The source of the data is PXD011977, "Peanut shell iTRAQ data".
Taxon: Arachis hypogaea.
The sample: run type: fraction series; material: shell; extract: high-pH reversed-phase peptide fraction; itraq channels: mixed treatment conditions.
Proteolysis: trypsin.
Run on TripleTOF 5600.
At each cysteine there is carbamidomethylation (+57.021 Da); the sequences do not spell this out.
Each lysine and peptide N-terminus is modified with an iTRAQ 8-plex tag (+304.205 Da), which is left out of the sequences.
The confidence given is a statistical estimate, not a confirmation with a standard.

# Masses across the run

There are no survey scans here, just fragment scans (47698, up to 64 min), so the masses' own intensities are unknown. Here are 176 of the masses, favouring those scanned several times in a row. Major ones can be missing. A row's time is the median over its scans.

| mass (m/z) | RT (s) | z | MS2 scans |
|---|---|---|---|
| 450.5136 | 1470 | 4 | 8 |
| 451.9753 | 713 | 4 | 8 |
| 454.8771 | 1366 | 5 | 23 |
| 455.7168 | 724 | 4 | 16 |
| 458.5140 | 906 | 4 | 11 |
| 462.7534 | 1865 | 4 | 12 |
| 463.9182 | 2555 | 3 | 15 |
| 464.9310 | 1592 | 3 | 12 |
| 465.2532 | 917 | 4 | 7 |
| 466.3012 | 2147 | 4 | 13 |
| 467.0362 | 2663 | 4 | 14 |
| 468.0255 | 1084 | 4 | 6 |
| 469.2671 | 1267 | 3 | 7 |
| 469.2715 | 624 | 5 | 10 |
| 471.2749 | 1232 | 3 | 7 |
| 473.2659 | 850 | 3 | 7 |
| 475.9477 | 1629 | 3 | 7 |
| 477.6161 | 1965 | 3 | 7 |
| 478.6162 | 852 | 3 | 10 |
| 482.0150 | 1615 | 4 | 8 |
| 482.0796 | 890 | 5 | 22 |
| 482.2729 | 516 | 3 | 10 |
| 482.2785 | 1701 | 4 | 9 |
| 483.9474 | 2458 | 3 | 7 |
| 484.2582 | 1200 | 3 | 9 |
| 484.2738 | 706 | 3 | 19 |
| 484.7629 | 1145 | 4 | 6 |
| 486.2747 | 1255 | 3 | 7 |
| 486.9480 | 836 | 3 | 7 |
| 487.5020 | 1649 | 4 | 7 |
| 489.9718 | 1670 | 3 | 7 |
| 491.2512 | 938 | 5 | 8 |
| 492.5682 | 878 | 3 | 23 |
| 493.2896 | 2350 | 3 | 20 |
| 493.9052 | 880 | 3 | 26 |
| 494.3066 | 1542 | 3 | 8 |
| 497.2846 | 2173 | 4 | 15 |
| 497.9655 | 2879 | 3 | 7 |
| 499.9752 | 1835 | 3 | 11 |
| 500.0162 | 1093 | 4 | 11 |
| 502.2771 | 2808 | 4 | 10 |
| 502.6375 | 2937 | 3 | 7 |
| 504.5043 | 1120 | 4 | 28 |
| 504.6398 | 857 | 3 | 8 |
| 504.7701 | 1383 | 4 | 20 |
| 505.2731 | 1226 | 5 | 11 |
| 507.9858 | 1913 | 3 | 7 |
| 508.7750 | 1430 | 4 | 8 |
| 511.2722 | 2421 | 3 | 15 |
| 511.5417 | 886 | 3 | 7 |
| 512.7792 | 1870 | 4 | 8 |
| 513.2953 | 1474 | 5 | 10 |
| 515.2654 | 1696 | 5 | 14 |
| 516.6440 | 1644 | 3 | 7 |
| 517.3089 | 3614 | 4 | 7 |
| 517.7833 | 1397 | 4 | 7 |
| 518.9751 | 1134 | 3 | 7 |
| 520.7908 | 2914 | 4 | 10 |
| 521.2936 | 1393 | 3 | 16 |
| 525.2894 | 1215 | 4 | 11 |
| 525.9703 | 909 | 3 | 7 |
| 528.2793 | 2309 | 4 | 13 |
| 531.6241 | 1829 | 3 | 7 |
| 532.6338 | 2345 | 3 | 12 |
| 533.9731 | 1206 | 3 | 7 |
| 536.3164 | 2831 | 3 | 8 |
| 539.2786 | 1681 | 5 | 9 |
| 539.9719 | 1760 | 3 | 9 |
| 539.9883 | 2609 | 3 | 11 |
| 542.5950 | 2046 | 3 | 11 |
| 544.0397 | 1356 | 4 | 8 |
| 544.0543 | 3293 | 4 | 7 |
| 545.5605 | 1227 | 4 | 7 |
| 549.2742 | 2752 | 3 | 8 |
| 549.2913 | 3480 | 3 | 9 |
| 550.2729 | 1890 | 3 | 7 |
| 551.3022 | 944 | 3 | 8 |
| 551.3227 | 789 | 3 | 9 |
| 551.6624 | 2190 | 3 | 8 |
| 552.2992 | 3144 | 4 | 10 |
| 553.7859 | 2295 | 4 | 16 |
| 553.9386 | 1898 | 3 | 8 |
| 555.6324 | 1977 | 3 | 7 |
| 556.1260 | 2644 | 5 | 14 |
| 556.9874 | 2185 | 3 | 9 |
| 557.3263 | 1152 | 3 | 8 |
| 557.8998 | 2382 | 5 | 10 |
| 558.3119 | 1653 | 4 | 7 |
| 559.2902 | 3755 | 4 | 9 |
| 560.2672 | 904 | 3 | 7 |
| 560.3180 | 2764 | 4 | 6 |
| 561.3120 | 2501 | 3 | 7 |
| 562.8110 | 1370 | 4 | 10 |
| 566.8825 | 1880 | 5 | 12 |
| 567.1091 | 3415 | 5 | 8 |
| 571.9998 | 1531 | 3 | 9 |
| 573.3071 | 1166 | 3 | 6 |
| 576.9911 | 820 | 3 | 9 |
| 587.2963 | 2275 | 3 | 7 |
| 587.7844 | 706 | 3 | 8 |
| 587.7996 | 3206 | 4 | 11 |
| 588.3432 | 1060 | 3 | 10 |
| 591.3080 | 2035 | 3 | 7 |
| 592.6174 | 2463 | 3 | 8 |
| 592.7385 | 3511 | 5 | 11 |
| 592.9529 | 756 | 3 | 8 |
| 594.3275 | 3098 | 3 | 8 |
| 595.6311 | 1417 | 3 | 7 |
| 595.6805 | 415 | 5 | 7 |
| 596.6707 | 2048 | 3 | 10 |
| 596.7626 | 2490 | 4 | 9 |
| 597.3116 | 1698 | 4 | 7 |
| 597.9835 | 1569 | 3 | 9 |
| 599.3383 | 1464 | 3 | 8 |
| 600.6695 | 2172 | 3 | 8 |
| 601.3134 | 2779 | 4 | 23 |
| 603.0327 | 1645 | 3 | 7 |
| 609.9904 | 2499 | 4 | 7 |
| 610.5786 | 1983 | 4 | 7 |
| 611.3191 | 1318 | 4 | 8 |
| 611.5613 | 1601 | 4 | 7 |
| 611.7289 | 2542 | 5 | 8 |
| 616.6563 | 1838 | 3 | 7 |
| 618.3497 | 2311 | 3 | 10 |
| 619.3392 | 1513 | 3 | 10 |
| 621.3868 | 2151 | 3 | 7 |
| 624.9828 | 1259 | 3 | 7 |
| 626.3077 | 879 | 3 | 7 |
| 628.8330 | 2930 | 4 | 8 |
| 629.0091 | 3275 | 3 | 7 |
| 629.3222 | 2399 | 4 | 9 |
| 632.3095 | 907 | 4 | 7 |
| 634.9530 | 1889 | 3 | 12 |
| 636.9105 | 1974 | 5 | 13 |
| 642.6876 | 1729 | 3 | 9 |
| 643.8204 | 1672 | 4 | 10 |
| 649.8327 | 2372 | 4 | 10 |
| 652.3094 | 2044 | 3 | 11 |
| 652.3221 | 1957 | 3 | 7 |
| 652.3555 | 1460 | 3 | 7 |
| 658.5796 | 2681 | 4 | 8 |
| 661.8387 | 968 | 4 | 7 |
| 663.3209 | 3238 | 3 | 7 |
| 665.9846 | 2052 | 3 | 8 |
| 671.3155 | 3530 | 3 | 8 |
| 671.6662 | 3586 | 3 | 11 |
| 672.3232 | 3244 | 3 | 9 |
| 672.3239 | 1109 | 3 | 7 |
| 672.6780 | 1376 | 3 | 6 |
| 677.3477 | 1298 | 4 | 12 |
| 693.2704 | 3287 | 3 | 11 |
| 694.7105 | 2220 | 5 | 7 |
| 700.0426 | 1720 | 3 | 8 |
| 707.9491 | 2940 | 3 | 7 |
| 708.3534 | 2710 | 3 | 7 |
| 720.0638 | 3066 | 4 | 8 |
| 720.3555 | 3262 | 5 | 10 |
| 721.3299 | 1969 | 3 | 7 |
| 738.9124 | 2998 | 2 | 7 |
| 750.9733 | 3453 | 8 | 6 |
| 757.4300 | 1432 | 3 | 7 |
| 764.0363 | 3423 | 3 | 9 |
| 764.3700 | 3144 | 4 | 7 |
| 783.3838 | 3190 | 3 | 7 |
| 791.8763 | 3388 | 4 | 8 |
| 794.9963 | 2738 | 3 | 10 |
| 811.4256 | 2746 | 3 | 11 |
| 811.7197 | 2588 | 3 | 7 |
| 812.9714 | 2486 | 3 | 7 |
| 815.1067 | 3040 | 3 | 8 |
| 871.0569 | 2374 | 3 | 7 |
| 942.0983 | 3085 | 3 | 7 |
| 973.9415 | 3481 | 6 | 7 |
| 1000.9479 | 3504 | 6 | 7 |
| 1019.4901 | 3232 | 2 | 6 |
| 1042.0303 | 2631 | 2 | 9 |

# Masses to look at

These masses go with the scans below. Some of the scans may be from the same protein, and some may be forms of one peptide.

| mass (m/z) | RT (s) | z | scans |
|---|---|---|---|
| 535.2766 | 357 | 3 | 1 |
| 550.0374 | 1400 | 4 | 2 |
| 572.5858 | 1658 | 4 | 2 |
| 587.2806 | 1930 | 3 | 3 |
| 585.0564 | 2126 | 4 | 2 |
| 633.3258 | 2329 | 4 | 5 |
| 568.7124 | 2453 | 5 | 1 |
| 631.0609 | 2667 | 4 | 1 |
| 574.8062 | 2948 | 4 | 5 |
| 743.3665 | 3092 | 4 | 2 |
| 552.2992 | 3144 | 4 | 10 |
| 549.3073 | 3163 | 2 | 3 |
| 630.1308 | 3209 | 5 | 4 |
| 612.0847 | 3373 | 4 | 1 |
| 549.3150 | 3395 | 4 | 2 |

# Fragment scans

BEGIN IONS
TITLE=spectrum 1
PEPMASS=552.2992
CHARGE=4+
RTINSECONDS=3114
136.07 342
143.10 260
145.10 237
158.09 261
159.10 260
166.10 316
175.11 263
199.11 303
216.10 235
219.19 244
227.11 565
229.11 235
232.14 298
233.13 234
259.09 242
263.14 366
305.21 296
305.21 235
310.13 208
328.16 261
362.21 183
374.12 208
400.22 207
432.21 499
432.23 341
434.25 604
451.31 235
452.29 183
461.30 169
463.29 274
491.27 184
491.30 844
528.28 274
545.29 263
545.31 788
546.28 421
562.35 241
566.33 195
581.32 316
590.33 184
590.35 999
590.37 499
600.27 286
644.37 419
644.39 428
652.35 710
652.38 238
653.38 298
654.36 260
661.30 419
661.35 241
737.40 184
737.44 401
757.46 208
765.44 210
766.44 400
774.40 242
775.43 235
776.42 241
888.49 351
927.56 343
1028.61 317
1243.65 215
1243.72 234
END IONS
Possible sequences:
1. WVFPETNTGIIVLAEGR 0.99
Source protein: Adenosylhomocysteinase (Ahy_B03g061767, A0A444ZRU7)
Interpreted peaks: 158.09 y1-NH3 | 175.11 y1 | 232.14 y2 | 305.21 intact tag | 432.21 y4 | 463.29 a1 | 491.30 b1 | 528.28 y5-NH3 | 545.31 y5 | 562.35 a2 | 590.35 b2 | 600.27 int PETNTG | 644.37 y6 | 737.44 b3 | 757.46 y7 | 927.56 y9 | 1028.61 y10 | 1243.72 y12
Probable second peptide in the scan: EFALLLDEELR, 3+, precursor 551.30. Ions: 546.28 y4 | 581.32 b2 | 652.35 b3 | 765.44 b4 | 774.40 y6

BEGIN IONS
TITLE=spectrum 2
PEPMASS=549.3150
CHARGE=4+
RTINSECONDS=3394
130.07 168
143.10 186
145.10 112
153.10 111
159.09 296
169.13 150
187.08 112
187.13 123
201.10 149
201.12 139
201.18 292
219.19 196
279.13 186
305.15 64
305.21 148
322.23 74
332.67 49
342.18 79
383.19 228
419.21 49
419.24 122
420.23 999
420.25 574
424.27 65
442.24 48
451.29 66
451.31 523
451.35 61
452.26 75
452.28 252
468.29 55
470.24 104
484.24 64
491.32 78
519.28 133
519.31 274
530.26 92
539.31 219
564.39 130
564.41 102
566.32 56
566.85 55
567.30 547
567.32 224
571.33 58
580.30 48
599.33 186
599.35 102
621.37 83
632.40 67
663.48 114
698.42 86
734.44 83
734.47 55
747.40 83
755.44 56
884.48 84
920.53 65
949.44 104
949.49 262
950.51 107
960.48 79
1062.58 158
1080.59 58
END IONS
Possible sequences:
1. DFPLGDLPMLQVLK 0.99
Source protein: Imidazole glycerol phosphate synthase hisHF (Ahy_A07g031270, A0A445C3F2)
Interpreted peaks: 305.21 intact tag | 383.19 int PLGD | 420.25 b1 | 451.31 y1 | 470.24 int PMLQ | 539.31 a2 | 564.41 y2 | 566.85 y7++ | 567.30 b2 | 663.48 y3 | 949.49 b6 | 1062.58 b7

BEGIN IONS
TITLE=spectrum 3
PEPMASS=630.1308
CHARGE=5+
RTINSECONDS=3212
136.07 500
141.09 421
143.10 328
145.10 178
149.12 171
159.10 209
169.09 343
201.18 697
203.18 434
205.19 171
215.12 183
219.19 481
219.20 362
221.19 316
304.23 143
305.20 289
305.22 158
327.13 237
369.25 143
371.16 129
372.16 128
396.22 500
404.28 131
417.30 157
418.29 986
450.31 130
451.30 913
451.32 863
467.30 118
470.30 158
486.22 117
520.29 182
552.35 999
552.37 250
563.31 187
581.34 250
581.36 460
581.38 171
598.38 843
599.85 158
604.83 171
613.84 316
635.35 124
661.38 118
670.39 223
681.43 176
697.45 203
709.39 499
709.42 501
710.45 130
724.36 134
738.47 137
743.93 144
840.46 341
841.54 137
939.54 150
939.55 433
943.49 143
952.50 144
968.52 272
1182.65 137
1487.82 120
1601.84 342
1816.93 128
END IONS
Possible sequences:
1. LYQMQAN[Deamidated]GTLLFPAINVNDSVTK 0.50
2. LYQMQANGTLLFPAINVNDSVTK picked at isotope +1 0.10
3. LYQMQANGTLLFPAIN[Deamidated]VNDSVTK 0.10
4. LYQMQANGTLLFPAINVN[Deamidated]DSVTK 0.05
Source protein: Adenosylhomocysteinase (Ahy_B03g061767, A0A444ZRU7), if the peptide is right
Interpreted peaks, taking the likeliest candidate: 305.22 intact tag | 372.16 int QAN[Deamidated]G | 396.22 int PAIN | 418.29 b1 | 451.32 y1 | 552.37 y2 | 581.36 b2 | 681.43 a3 | 709.42 b3 | 738.47 y4 | 840.46 b4 | 968.52 b5

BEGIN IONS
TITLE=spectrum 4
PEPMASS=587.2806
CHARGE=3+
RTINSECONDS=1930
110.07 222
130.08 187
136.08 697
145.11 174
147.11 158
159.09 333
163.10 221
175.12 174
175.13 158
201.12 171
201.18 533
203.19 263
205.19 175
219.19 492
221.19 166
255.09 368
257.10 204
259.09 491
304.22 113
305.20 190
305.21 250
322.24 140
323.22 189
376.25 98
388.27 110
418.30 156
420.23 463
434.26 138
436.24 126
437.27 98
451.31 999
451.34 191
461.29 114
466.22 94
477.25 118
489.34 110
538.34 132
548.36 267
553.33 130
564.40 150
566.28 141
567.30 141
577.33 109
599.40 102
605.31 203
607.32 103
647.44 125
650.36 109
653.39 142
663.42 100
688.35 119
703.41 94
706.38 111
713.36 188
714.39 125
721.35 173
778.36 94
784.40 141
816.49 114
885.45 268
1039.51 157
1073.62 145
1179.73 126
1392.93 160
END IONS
Possible sequences:
1. N[Deamidated]WDGPTAFYVER 0.99
Source protein: Fructose-1,6-bisphosphatase, cytosolic (Ahy_A05g021850, A0A444YX51)
Interpreted peaks: 136.08 imm(Y) | 159.09 imm(W) | 175.12 y1 | 420.23 b1 | 566.28 y4 | 713.36 y5 | 721.35 b3 | 778.36 b4 | 784.40 y6 | 885.45 y7 | 1039.51 y9

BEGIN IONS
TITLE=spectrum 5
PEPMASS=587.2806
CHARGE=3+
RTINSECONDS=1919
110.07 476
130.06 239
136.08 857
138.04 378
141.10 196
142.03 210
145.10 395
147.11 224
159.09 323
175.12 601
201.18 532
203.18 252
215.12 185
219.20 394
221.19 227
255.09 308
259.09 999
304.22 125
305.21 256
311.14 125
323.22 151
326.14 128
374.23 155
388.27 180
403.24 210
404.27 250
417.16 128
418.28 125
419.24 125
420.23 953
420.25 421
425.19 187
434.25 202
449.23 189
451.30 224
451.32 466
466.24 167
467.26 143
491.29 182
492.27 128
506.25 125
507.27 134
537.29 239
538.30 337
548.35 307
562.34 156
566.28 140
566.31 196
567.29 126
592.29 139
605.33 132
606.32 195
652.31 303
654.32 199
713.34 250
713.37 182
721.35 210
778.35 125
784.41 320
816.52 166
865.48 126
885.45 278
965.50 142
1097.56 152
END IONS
Same precursor as scan 4 and at about the same time. The peaks in common include scan 4's b1, b3, b4, y1, y5, y6 and y7.
Possible sequences:
1. N[Deamidated]WDGPTAFYVER 0.99
Source protein: Fructose-1,6-bisphosphatase, cytosolic (Ahy_A05g021850, A0A444YX51)
Interpreted peaks: 136.08 imm(Y) | 159.09 imm(W) | 175.12 y1 | 305.21 intact tag | 403.24 y3 | 420.23 b1 | 566.31 y4 | 606.32 b2 | 713.37 y5 | 721.35 b3 | 778.35 b4 | 784.41 y6 | 885.45 y7 | 965.50 y8-NH3

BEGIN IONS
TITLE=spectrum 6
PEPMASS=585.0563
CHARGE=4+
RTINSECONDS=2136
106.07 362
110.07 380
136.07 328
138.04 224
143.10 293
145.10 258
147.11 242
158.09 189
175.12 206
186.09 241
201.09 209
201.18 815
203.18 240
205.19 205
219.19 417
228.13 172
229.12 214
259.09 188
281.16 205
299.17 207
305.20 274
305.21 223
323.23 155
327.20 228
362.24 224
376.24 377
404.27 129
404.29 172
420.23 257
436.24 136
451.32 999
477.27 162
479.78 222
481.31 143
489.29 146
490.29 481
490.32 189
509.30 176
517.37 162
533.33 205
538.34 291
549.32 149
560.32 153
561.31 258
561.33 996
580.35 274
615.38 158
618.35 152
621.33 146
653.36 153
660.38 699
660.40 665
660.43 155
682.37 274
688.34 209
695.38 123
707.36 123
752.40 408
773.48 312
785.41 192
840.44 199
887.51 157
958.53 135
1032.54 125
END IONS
Possible sequences:
1. ANAVLNALAEGQEGDEK 0.98
Source protein: Probable 6-phosphogluconolactonase (Ahy_A08g037935, A0A445BSF3) (or a close relative)
Interpreted peaks: 299.17 int LNA | 305.21 intact tag | 327.20 int VLN | 376.24 b1 | 451.32 y1 | 490.29 b2 | 533.33 a3 | 561.33 b3 | 580.35 y2 | 660.40 b4 | 695.38 y3 | 752.40 y4 | 773.48 b5 | 887.51 b6 | 958.53 b7

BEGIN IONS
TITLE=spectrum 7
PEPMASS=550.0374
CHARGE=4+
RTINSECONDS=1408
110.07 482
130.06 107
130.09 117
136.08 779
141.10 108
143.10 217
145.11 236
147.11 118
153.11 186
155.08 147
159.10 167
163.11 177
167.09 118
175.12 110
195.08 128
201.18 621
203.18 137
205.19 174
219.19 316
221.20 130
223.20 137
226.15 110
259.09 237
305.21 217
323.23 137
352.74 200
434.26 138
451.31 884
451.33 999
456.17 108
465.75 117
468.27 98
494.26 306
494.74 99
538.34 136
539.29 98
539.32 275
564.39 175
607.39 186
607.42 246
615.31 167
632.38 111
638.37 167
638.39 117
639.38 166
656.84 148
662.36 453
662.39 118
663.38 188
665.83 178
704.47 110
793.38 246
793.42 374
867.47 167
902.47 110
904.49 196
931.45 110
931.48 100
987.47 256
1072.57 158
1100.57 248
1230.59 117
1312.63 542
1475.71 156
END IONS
Possible sequences:
1. EIDMHGLETYPGVK 0.99
Source protein: Adenosylhomocysteinase (Ahy_B03g061767, A0A444ZRU7)
Interpreted peaks: 110.07 imm(H) | 136.08 imm(Y) | 155.08 int PG | 226.15 y1++ | 305.21 intact tag | 352.74 y4++ | 434.26 b1 | 451.33 y1 | 465.75 b5++ | 494.26 b6++ | 607.42 y3 | 615.31 b8++ | 656.84 b9-H2O++ | 662.36 b3 | 665.83 b9++ | 704.47 y4 | 793.42 b4 | 987.47 b6 | 1100.57 b7 | 1312.63 b9-H2O | 1475.71 b10-H2O

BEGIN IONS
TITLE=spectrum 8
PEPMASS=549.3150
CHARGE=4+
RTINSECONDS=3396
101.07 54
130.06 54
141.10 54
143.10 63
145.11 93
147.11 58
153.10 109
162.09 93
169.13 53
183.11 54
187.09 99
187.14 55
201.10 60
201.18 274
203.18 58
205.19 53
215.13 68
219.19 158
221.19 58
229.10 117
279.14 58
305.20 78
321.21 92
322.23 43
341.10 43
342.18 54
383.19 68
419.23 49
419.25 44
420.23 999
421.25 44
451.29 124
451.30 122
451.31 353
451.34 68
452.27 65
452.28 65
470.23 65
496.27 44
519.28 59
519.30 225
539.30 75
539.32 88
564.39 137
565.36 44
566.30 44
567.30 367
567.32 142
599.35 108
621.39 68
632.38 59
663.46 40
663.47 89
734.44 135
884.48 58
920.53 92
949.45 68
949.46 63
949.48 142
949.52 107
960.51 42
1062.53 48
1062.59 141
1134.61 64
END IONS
Same precursor as scan 2 and at about the same time. The peaks in common include scan 2's b2, b6, b7, y1 and y3.
Possible sequences:
1. DFPLGDLPMLQVLK 0.99
Source protein: Imidazole glycerol phosphate synthase hisHF (Ahy_A07g031270, A0A445C3F2)
Interpreted peaks: 101.07 imm(Q) | 305.20 intact tag | 342.18 int LPM | 383.19 int PLGD | 420.23 b1 | 451.31 y1 | 470.23 int PMLQ | 496.27 int PLGDL | 539.32 a2 | 564.39 y2 | 567.30 b2 | 663.47 y3 | 949.48 b6 | 1062.59 b7

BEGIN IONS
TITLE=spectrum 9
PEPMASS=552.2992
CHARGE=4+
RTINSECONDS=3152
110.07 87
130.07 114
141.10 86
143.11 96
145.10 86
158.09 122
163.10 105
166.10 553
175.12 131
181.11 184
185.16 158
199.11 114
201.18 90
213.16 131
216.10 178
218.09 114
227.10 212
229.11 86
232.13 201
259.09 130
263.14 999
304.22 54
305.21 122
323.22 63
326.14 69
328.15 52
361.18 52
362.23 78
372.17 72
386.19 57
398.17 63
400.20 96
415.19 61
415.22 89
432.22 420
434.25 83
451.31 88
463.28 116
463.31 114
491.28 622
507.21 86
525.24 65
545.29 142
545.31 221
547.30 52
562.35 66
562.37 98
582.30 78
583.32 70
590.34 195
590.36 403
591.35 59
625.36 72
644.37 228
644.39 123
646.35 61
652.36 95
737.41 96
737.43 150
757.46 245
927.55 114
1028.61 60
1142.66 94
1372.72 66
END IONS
The same precursor as scan 1. The peaks in common include that scan's b3, y2, y4, y5, y6, y7, y9 and y10.
Possible sequences:
1. WVFPETNTGIIVLAEGR 0.99
Source protein: Adenosylhomocysteinase (Ahy_B03g061767, A0A444ZRU7)
Interpreted peaks: 158.09 y1-NH3 | 175.12 y1 | 232.13 y2 | 305.21 intact tag | 328.15 int PET | 361.18 y3 | 415.19 y4-NH3 | 432.22 y4 | 463.31 a1 | 491.28 b1 | 545.31 y5 | 562.37 a2 | 590.36 b2 | 644.37 y6 | 737.43 b3 | 757.46 y7 | 927.55 y9 | 1028.61 y10 | 1142.66 y11 | 1372.72 y13

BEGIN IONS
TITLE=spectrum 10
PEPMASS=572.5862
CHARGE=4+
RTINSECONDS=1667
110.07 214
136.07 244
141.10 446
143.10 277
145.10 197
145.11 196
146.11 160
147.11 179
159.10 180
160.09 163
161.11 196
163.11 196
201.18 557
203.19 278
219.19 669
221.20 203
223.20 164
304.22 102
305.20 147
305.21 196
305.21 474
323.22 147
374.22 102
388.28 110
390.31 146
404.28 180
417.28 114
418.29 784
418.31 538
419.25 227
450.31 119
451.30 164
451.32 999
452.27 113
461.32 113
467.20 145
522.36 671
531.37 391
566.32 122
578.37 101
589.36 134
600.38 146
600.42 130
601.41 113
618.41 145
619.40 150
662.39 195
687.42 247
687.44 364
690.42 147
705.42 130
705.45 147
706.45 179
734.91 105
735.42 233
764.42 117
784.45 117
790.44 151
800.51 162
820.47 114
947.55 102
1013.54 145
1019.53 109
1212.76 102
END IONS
Possible sequences:
1. ILSSIEQKEEAK 0.99
Source protein: a variant or close relative of 14-3-3 domain-containing protein (Ahy_B03g061710, A0A444ZRX6)
Interpreted peaks: 305.21 intact tag | 390.31 a1 | 418.29 b1 | 451.32 y1 | 522.36 y2 | 531.37 b2 | 600.42 b3-H2O | 618.41 b3 | 662.39 y6-NH3++ | 687.44 b4-H2O | 690.42 int EQK | 705.45 b4 | 735.42 y7++ | 800.51 b5-H2O | 947.55 b6 | 1212.76 y5

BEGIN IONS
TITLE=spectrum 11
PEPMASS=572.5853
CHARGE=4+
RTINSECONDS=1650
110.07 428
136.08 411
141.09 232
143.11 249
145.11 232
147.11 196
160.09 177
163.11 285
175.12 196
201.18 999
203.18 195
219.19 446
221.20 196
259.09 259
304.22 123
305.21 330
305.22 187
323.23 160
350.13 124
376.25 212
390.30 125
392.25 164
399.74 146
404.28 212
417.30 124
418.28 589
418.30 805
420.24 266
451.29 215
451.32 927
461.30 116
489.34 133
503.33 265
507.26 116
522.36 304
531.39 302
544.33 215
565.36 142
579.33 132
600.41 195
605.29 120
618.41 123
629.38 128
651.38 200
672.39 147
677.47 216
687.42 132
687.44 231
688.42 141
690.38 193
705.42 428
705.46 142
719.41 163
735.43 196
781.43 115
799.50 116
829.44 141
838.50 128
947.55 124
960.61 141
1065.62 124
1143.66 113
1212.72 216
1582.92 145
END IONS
The same precursor as scan 10 and at about the same time. Recurring here: scan 10's b2, b3, b4, b6, y1, y2 and y7++.
Possible sequences:
1. ILSSIEQKEEAK 0.99
Source protein: a variant or close relative of 14-3-3 domain-containing protein (Ahy_B03g061710, A0A444ZRX6)
Interpreted peaks: 305.22 intact tag | 390.30 a1 | 418.30 b1 | 451.32 y1 | 522.36 y2 | 531.39 b2 | 600.41 b3-H2O | 618.41 b3 | 651.38 y3 | 687.44 b4-H2O | 705.46 b4 | 735.43 y7++ | 947.55 b6 | 1212.72 y5 | 1582.92 y8

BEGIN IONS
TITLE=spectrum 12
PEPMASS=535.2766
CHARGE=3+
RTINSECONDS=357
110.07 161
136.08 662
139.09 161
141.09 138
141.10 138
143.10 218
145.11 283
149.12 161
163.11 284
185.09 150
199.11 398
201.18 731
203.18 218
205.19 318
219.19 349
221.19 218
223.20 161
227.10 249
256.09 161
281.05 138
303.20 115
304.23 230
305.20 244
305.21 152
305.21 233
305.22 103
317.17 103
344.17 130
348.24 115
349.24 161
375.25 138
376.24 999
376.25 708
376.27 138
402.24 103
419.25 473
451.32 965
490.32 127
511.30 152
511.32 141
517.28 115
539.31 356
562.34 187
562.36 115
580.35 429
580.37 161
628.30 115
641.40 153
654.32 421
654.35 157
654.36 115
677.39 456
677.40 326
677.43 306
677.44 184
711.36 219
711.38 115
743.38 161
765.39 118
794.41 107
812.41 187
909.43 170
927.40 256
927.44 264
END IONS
Possible sequences:
1. AYDGTDPEK 0.99
Source protein: Cytochrome b5 heme-binding domain-containing protein (Ahy_A05g021999, A0A445CZB2)
Interpreted peaks: 136.08 imm(Y) | 305.21 intact tag | 348.24 a1 | 376.25 b1 | 451.32 y1 | 511.32 a2 | 539.31 b2 | 562.36 y2-H2O | 580.35 y2 | 654.35 b3 | 677.40 y3 | 711.36 b4 | 794.41 b5-H2O | 812.41 b5 | 909.43 b6-H2O | 927.44 b6

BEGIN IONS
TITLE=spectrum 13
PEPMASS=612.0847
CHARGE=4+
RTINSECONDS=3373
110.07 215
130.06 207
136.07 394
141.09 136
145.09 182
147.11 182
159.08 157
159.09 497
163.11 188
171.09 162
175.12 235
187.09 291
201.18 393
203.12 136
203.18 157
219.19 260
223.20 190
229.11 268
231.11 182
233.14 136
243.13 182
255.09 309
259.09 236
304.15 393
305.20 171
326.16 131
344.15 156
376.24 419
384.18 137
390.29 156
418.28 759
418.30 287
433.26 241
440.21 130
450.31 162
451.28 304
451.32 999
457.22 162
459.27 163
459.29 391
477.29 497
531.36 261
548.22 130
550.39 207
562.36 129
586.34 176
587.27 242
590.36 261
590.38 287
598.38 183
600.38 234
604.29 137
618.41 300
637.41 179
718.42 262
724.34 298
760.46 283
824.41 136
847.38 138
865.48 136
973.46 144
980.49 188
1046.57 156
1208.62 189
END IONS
Possible sequences:
1. ATLQFDVELLSWTSVK 0.99
Source protein: peptidylprolyl isomerase (Ahy_A09g045817, A0A445BN90)
Interpreted peaks: 159.09 imm(W) | 376.24 b1 | 451.32 y1 | 457.22 int DVEL | 459.29 b2-H2O | 477.29 b2 | 550.39 y2 | 562.36 a3 | 590.38 b3 | 637.41 y3 | 718.42 b4 | 865.48 b5 | 980.49 b6 | 1208.62 b8

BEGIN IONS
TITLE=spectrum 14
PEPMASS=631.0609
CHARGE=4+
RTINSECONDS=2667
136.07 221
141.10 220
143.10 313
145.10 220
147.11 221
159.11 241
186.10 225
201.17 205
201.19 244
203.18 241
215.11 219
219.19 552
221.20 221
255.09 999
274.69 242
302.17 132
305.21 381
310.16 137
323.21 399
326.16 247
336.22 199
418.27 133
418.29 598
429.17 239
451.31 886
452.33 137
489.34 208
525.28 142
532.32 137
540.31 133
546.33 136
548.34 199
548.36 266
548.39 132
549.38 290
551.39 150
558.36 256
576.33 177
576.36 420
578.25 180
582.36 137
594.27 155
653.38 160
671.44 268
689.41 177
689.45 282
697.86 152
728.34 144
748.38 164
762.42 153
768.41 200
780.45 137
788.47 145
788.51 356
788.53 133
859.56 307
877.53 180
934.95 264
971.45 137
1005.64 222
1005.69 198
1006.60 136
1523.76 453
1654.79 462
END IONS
Possible sequences:
1. LAEQAERYEEMVDAMK 0.99
Source protein: 14-3-3 domain-containing protein (Ahy_B03g061710, A0A444ZRX6)
Interpreted peaks: 136.07 imm(Y) | 305.21 intact tag | 418.29 b1 | 451.31 y1 | 489.34 b2 | 578.25 int ERYE | 582.36 y2 | 653.38 y3 | 697.86 b9++ | 768.41 y4 | 934.95 b13++ | 1523.76 b10 | 1654.79 b11

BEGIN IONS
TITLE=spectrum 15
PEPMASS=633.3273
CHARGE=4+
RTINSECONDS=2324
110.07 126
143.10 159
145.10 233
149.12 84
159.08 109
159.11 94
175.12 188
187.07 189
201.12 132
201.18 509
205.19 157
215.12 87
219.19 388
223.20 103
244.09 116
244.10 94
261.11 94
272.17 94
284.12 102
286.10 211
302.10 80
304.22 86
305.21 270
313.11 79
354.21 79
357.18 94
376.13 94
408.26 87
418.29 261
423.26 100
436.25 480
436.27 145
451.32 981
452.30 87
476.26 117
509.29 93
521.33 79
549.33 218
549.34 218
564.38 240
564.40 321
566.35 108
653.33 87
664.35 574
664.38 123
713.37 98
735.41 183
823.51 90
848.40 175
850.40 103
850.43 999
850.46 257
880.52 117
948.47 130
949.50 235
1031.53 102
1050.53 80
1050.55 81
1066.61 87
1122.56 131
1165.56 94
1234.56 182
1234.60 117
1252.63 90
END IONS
Possible sequences:
1. MLDADVTDSVIGEGCVIK 0.99
Source protein: Glucose-1-phosphate adenylyltransferase (Ahy_B07g088868, A0A444YFQ5)
Interpreted peaks: 159.08 int DA-CO | 187.07 int DA | 201.12 int VT | 302.10 int DAD | 305.21 intact tag | 357.18 int IGEG | 408.26 a1 | 436.25 b1 | 451.32 y1 | 521.33 a2 | 549.34 b2 | 564.40 y2 | 664.35 b3 | 735.41 b4 | 823.51 y4 | 850.43 b5 | 880.52 y5 | 949.50 b6 | 1050.55 b7 | 1066.61 y7 | 1165.56 b8 | 1234.60 b9-H2O | 1252.63 b9

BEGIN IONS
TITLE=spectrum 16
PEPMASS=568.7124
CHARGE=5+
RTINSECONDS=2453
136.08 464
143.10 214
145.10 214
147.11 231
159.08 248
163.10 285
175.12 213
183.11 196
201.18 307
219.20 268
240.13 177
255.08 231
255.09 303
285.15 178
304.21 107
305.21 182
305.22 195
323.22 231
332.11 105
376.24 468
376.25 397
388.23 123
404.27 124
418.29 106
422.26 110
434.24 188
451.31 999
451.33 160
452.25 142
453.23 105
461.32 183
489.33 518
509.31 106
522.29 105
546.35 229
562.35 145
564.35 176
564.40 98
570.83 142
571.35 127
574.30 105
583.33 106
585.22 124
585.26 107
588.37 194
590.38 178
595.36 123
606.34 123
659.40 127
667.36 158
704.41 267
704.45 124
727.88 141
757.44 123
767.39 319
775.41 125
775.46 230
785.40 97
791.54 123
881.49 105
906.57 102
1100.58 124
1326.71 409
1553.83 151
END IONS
Possible sequences:
1. ALTNAIGNLNVQDAYADALRK 0.99
Source protein: Alpha-1,4 glucan phosphorylase (Ahy_B01g051884, A0A445AN05)
Interpreted peaks: 136.08 imm(Y) | 285.15 int IGN | 304.21 y2++ | 305.21 intact tag | 376.25 b1 | 451.31 y1 | 461.32 a2 | 489.33 b2 | 570.83 y7++ | 590.38 b3 | 606.34 y8++ | 704.41 b4 | 727.88 y10++ | 757.44 b5-H2O | 775.46 b5 | 791.54 y4 | 906.57 y5 | 1326.71 y9 | 1553.83 y11

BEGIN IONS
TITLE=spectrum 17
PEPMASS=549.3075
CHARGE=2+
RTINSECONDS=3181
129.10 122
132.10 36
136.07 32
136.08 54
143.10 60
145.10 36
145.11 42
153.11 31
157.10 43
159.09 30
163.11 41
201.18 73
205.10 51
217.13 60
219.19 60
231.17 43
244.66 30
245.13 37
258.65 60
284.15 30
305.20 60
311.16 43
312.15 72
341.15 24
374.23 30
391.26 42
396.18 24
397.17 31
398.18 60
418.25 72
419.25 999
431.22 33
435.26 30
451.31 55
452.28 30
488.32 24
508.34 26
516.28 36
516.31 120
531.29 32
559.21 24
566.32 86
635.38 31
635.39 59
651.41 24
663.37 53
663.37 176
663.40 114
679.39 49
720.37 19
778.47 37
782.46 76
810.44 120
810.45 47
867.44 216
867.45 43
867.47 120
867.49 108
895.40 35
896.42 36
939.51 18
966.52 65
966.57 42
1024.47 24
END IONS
Possible sequences:
1. NPFFGVL 0.99
Source protein: UBA domain-containing protein (Ahy_B03g061739, A0A444ZRV1)
Interpreted peaks: 129.10 int GV-CO | 132.10 y1 | 157.10 int GV | 205.10 int FG | 231.17 y2 | 391.26 a1 | 419.25 b1 | 435.26 y4 | 488.32 a2 | 516.31 b2 | 635.38 a3 | 663.37 b3 | 679.39 y6 | 810.44 b4 | 867.47 b5 | 966.52 b6

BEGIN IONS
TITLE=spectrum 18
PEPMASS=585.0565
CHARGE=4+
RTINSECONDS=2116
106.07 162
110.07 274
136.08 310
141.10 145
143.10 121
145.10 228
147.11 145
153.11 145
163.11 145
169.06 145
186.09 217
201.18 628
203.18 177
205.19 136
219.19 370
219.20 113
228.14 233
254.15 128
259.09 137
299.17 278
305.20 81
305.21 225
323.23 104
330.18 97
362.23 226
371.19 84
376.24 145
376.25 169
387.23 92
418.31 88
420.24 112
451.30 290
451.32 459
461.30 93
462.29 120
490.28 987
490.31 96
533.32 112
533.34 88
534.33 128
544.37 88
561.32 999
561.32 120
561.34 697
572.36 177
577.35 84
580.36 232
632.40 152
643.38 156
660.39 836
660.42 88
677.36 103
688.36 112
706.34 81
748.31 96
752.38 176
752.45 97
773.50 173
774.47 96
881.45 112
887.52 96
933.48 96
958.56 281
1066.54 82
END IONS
The same precursor as scan 6 and at about the same time. Shared peaks include scan 6's b2, b3, b4, b5, b6, y1, y2 and y4.
Possible sequences:
1. ANAVLNALAEGQEGDEK 0.99
Source protein: Probable 6-phosphogluconolactonase (Ahy_A08g037935, A0A445BSF3) (or a close relative)
Interpreted peaks: 299.17 int LNA | 305.21 intact tag | 371.19 int LAEG | 376.25 b1 | 451.32 y1 | 462.29 a2 | 490.28 b2 | 533.34 a3 | 561.32 b3 | 580.36 y2 | 632.40 a4 | 643.38 b4-NH3 | 660.39 b4 | 677.36 y3-H2O | 752.38 y4 | 773.50 b5 | 881.45 y5 | 887.52 b6 | 958.56 b7 | 1066.54 y7

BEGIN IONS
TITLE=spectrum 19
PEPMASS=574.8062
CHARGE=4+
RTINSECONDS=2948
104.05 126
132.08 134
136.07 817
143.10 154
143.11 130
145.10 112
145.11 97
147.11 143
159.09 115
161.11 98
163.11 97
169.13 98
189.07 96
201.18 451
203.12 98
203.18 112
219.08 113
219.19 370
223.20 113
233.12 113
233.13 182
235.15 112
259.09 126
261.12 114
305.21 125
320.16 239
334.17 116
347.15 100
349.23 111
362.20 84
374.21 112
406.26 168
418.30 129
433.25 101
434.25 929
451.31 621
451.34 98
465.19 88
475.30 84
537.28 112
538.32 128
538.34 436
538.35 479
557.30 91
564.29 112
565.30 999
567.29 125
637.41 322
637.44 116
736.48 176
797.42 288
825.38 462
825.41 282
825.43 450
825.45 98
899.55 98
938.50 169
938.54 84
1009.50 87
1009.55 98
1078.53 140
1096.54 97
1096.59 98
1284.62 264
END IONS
Possible sequences:
1. EMPYIASMGIYVVSK 0.99
Source protein: Glucose-1-phosphate adenylyltransferase (Ahy_B07g088868, A0A444YFQ5)
Interpreted peaks: 104.05 imm(M) | 136.07 imm(Y) | 189.07 int MG | 219.08 int SM | 305.21 intact tag | 334.17 int GIY | 362.20 int YVV | 374.21 int PYI | 406.26 a1 | 433.25 int GIYV | 434.25 b1 | 451.31 y1 | 537.28 a2 | 538.35 y2 | 565.30 b2 | 637.41 y3 | 736.48 y4 | 797.42 a4 | 825.41 b4 | 899.55 y5 | 938.50 b5 | 1009.55 b6 | 1078.53 b7-H2O | 1096.59 b7 | 1284.62 b9

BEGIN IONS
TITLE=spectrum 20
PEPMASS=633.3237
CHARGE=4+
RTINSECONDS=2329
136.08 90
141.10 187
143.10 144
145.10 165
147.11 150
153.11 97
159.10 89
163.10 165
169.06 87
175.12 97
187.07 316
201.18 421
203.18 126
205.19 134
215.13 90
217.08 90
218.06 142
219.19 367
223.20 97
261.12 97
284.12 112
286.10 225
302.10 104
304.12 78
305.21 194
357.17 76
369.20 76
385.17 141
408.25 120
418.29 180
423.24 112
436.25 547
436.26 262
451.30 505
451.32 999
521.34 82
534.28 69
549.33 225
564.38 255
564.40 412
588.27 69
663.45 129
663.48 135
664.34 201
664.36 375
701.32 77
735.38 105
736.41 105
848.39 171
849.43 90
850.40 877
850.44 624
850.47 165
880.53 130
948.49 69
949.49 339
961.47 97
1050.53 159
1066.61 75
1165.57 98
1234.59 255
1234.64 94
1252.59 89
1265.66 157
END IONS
The same precursor as scan 15 and at about the same time. The peaks in common include scan 15's b5, b6, b7, b8, y1, y2, y5 and y7.
Possible sequences:
1. MLDADVTDSVIGEGCVIK 0.99
Source protein: Glucose-1-phosphate adenylyltransferase (Ahy_B07g088868, A0A444YFQ5)
Interpreted peaks: 286.10 int TDS-H2O | 302.10 int DAD | 304.12 int TDS | 305.21 intact tag | 357.17 int IGEG | 408.25 a1 | 436.25 b1 | 451.32 y1 | 521.34 a2 | 549.33 b2 | 564.40 y2 | 663.48 y3 | 664.36 b3 | 735.38 b4 | 850.44 b5 | 880.53 y5 | 949.49 b6 | 1050.53 b7 | 1066.61 y7 | 1165.57 b8 | 1234.59 b9-H2O | 1252.59 b9 | 1265.66 precursor++

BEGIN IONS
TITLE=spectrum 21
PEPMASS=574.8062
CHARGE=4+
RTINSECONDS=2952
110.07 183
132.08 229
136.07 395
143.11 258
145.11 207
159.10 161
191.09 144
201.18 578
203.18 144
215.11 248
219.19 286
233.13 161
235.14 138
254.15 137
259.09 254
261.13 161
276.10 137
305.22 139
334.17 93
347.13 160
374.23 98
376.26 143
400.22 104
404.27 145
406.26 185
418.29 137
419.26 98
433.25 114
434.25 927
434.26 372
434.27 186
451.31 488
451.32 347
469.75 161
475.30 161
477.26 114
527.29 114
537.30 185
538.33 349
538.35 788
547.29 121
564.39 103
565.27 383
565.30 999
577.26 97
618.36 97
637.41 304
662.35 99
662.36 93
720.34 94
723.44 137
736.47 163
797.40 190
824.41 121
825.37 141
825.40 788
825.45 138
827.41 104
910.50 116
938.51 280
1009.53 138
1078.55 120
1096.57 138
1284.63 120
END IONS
The same precursor as scan 19 and at about the same time. The peaks in common include scan 19's b4, b5, b7, b9, y1, y2, y3 and y4.
Possible sequences:
1. EMPYIASMGIYVVSK 0.99
Source protein: Glucose-1-phosphate adenylyltransferase (Ahy_B07g088868, A0A444YFQ5)
Interpreted peaks: 136.07 imm(Y) | 276.10 int SMG | 334.17 int GIY | 406.26 a1 | 433.25 int GIYV | 434.26 b1 | 451.32 y1 | 537.30 a2 | 538.35 y2 | 547.29 b2-H2O | 565.30 b2 | 637.41 y3 | 662.35 b3 | 736.47 y4 | 825.40 b4 | 910.50 a5 | 938.51 b5 | 1009.53 b6 | 1078.55 b7-H2O | 1096.57 b7 | 1284.63 b9

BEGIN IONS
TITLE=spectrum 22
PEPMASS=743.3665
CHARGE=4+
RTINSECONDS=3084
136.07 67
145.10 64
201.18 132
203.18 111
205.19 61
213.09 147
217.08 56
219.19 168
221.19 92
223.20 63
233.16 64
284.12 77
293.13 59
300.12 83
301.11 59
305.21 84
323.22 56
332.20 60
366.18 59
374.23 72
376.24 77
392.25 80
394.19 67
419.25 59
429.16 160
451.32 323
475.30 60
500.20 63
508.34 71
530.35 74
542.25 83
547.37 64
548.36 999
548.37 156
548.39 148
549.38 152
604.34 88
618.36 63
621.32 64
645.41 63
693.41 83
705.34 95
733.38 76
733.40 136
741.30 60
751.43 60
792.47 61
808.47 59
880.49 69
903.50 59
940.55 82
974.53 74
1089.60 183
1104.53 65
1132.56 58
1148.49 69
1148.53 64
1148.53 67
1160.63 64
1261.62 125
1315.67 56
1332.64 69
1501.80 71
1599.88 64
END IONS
Possible sequences:
1. AVEELGAGEILLNCIDCDGQGK picked at isotope +1 0.65
2. AVEELGAGEILLN[Deamidated]CIDCDGQGK 0.30
Source protein: Imidazole glycerol phosphate synthase hisHF (Ahy_A07g031270, A0A445C3F2)
Interpreted peaks, taking the likeliest candidate: 305.21 intact tag | 376.24 b1 | 451.32 y1 | 475.30 b2 | 508.34 y2 | 542.25 y7++ | 604.34 b3 | 693.41 y4 | 733.40 b4 | 808.47 y5 | 903.50 b6 | 974.53 b7 | 1160.63 b9

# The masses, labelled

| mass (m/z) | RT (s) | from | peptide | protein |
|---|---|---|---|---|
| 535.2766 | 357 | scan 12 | AYDGTDPEK | Cytochrome b5 heme-binding domain-containing protein (A0A445CZB2) |
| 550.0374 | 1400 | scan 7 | EIDMHGLETYPGVK | Adenosylhomocysteinase (A0A444ZRU7) |
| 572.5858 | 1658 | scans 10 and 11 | ILSSIEQKEEAK | a variant or close relative of 14-3-3 domain-containing protein (A0A444ZRX6) |
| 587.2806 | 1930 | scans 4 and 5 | N[Deamidated]WDGPTAFYVER | Fructose-1,6-bisphosphatase, cytosolic (A0A444YX51) |
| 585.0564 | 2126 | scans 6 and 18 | ANAVLNALAEGQEGDEK | Probable 6-phosphogluconolactonase (A0A445BSF3) (or a close relative) |
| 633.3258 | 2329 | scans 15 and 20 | MLDADVTDSVIGEGCVIK | Glucose-1-phosphate adenylyltransferase (A0A444YFQ5) |
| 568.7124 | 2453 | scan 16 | ALTNAIGNLNVQDAYADALRK | Alpha-1,4 glucan phosphorylase (A0A445AN05) |
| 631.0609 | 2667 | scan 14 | LAEQAERYEEMVDAMK | 14-3-3 domain-containing protein (A0A444ZRX6) |
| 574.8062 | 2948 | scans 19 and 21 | EMPYIASMGIYVVSK | Glucose-1-phosphate adenylyltransferase (A0A444YFQ5) |
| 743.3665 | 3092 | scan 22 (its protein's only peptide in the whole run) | AVEELGAGEILLNCIDCDGQGK picked at isotope +1 (uncertain) | Imidazole glycerol phosphate synthase hisHF (A0A445C3F2) (rests on one peptide) |
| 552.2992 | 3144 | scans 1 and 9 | WVFPETNTGIIVLAEGR | Adenosylhomocysteinase (A0A444ZRU7) |
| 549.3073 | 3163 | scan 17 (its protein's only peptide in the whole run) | NPFFGVL | UBA domain-containing protein (A0A444ZRV1) (rests on one peptide) |
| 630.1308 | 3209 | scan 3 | LYQMQAN[Deamidated]GTLLFPAINVNDSVTK (uncertain) | Adenosylhomocysteinase (A0A444ZRU7), if the peptide is right |
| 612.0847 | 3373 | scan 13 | ATLQFDVELLSWTSVK | peptidylprolyl isomerase (A0A445BN90) |
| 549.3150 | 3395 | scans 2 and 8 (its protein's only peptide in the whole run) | DFPLGDLPMLQVLK | Imidazole glycerol phosphate synthase hisHF (A0A445C3F2) (rests on one peptide) |

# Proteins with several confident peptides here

- Scans 1, 7 and 9: 2 peptides of Adenosylhomocysteinase (Ahy_B03g061767, A0A444ZRU7). These scans cover residues 354-367 and 378-394 of its 485 residues. Scan 3 may belong here too.
- Scans 2, 8 and 22: 2 peptides of Imidazole glycerol phosphate synthase hisHF (Ahy_A07g031270, A0A445C3F2). These scans cover residues 349-362 and 501-522 of its 593 residues.
- Scans 10, 11 and 14: 2 peptides of 14-3-3 domain-containing protein (Ahy_B03g061710, A0A444ZRX6) or of its close relatives.
- Scans 15, 19, 20 and 21: 2 peptides of Glucose-1-phosphate adenylyltransferase (Ahy_B07g088868, A0A444YFQ5). These scans cover residues 293-307 and 393-410 of its 521 residues.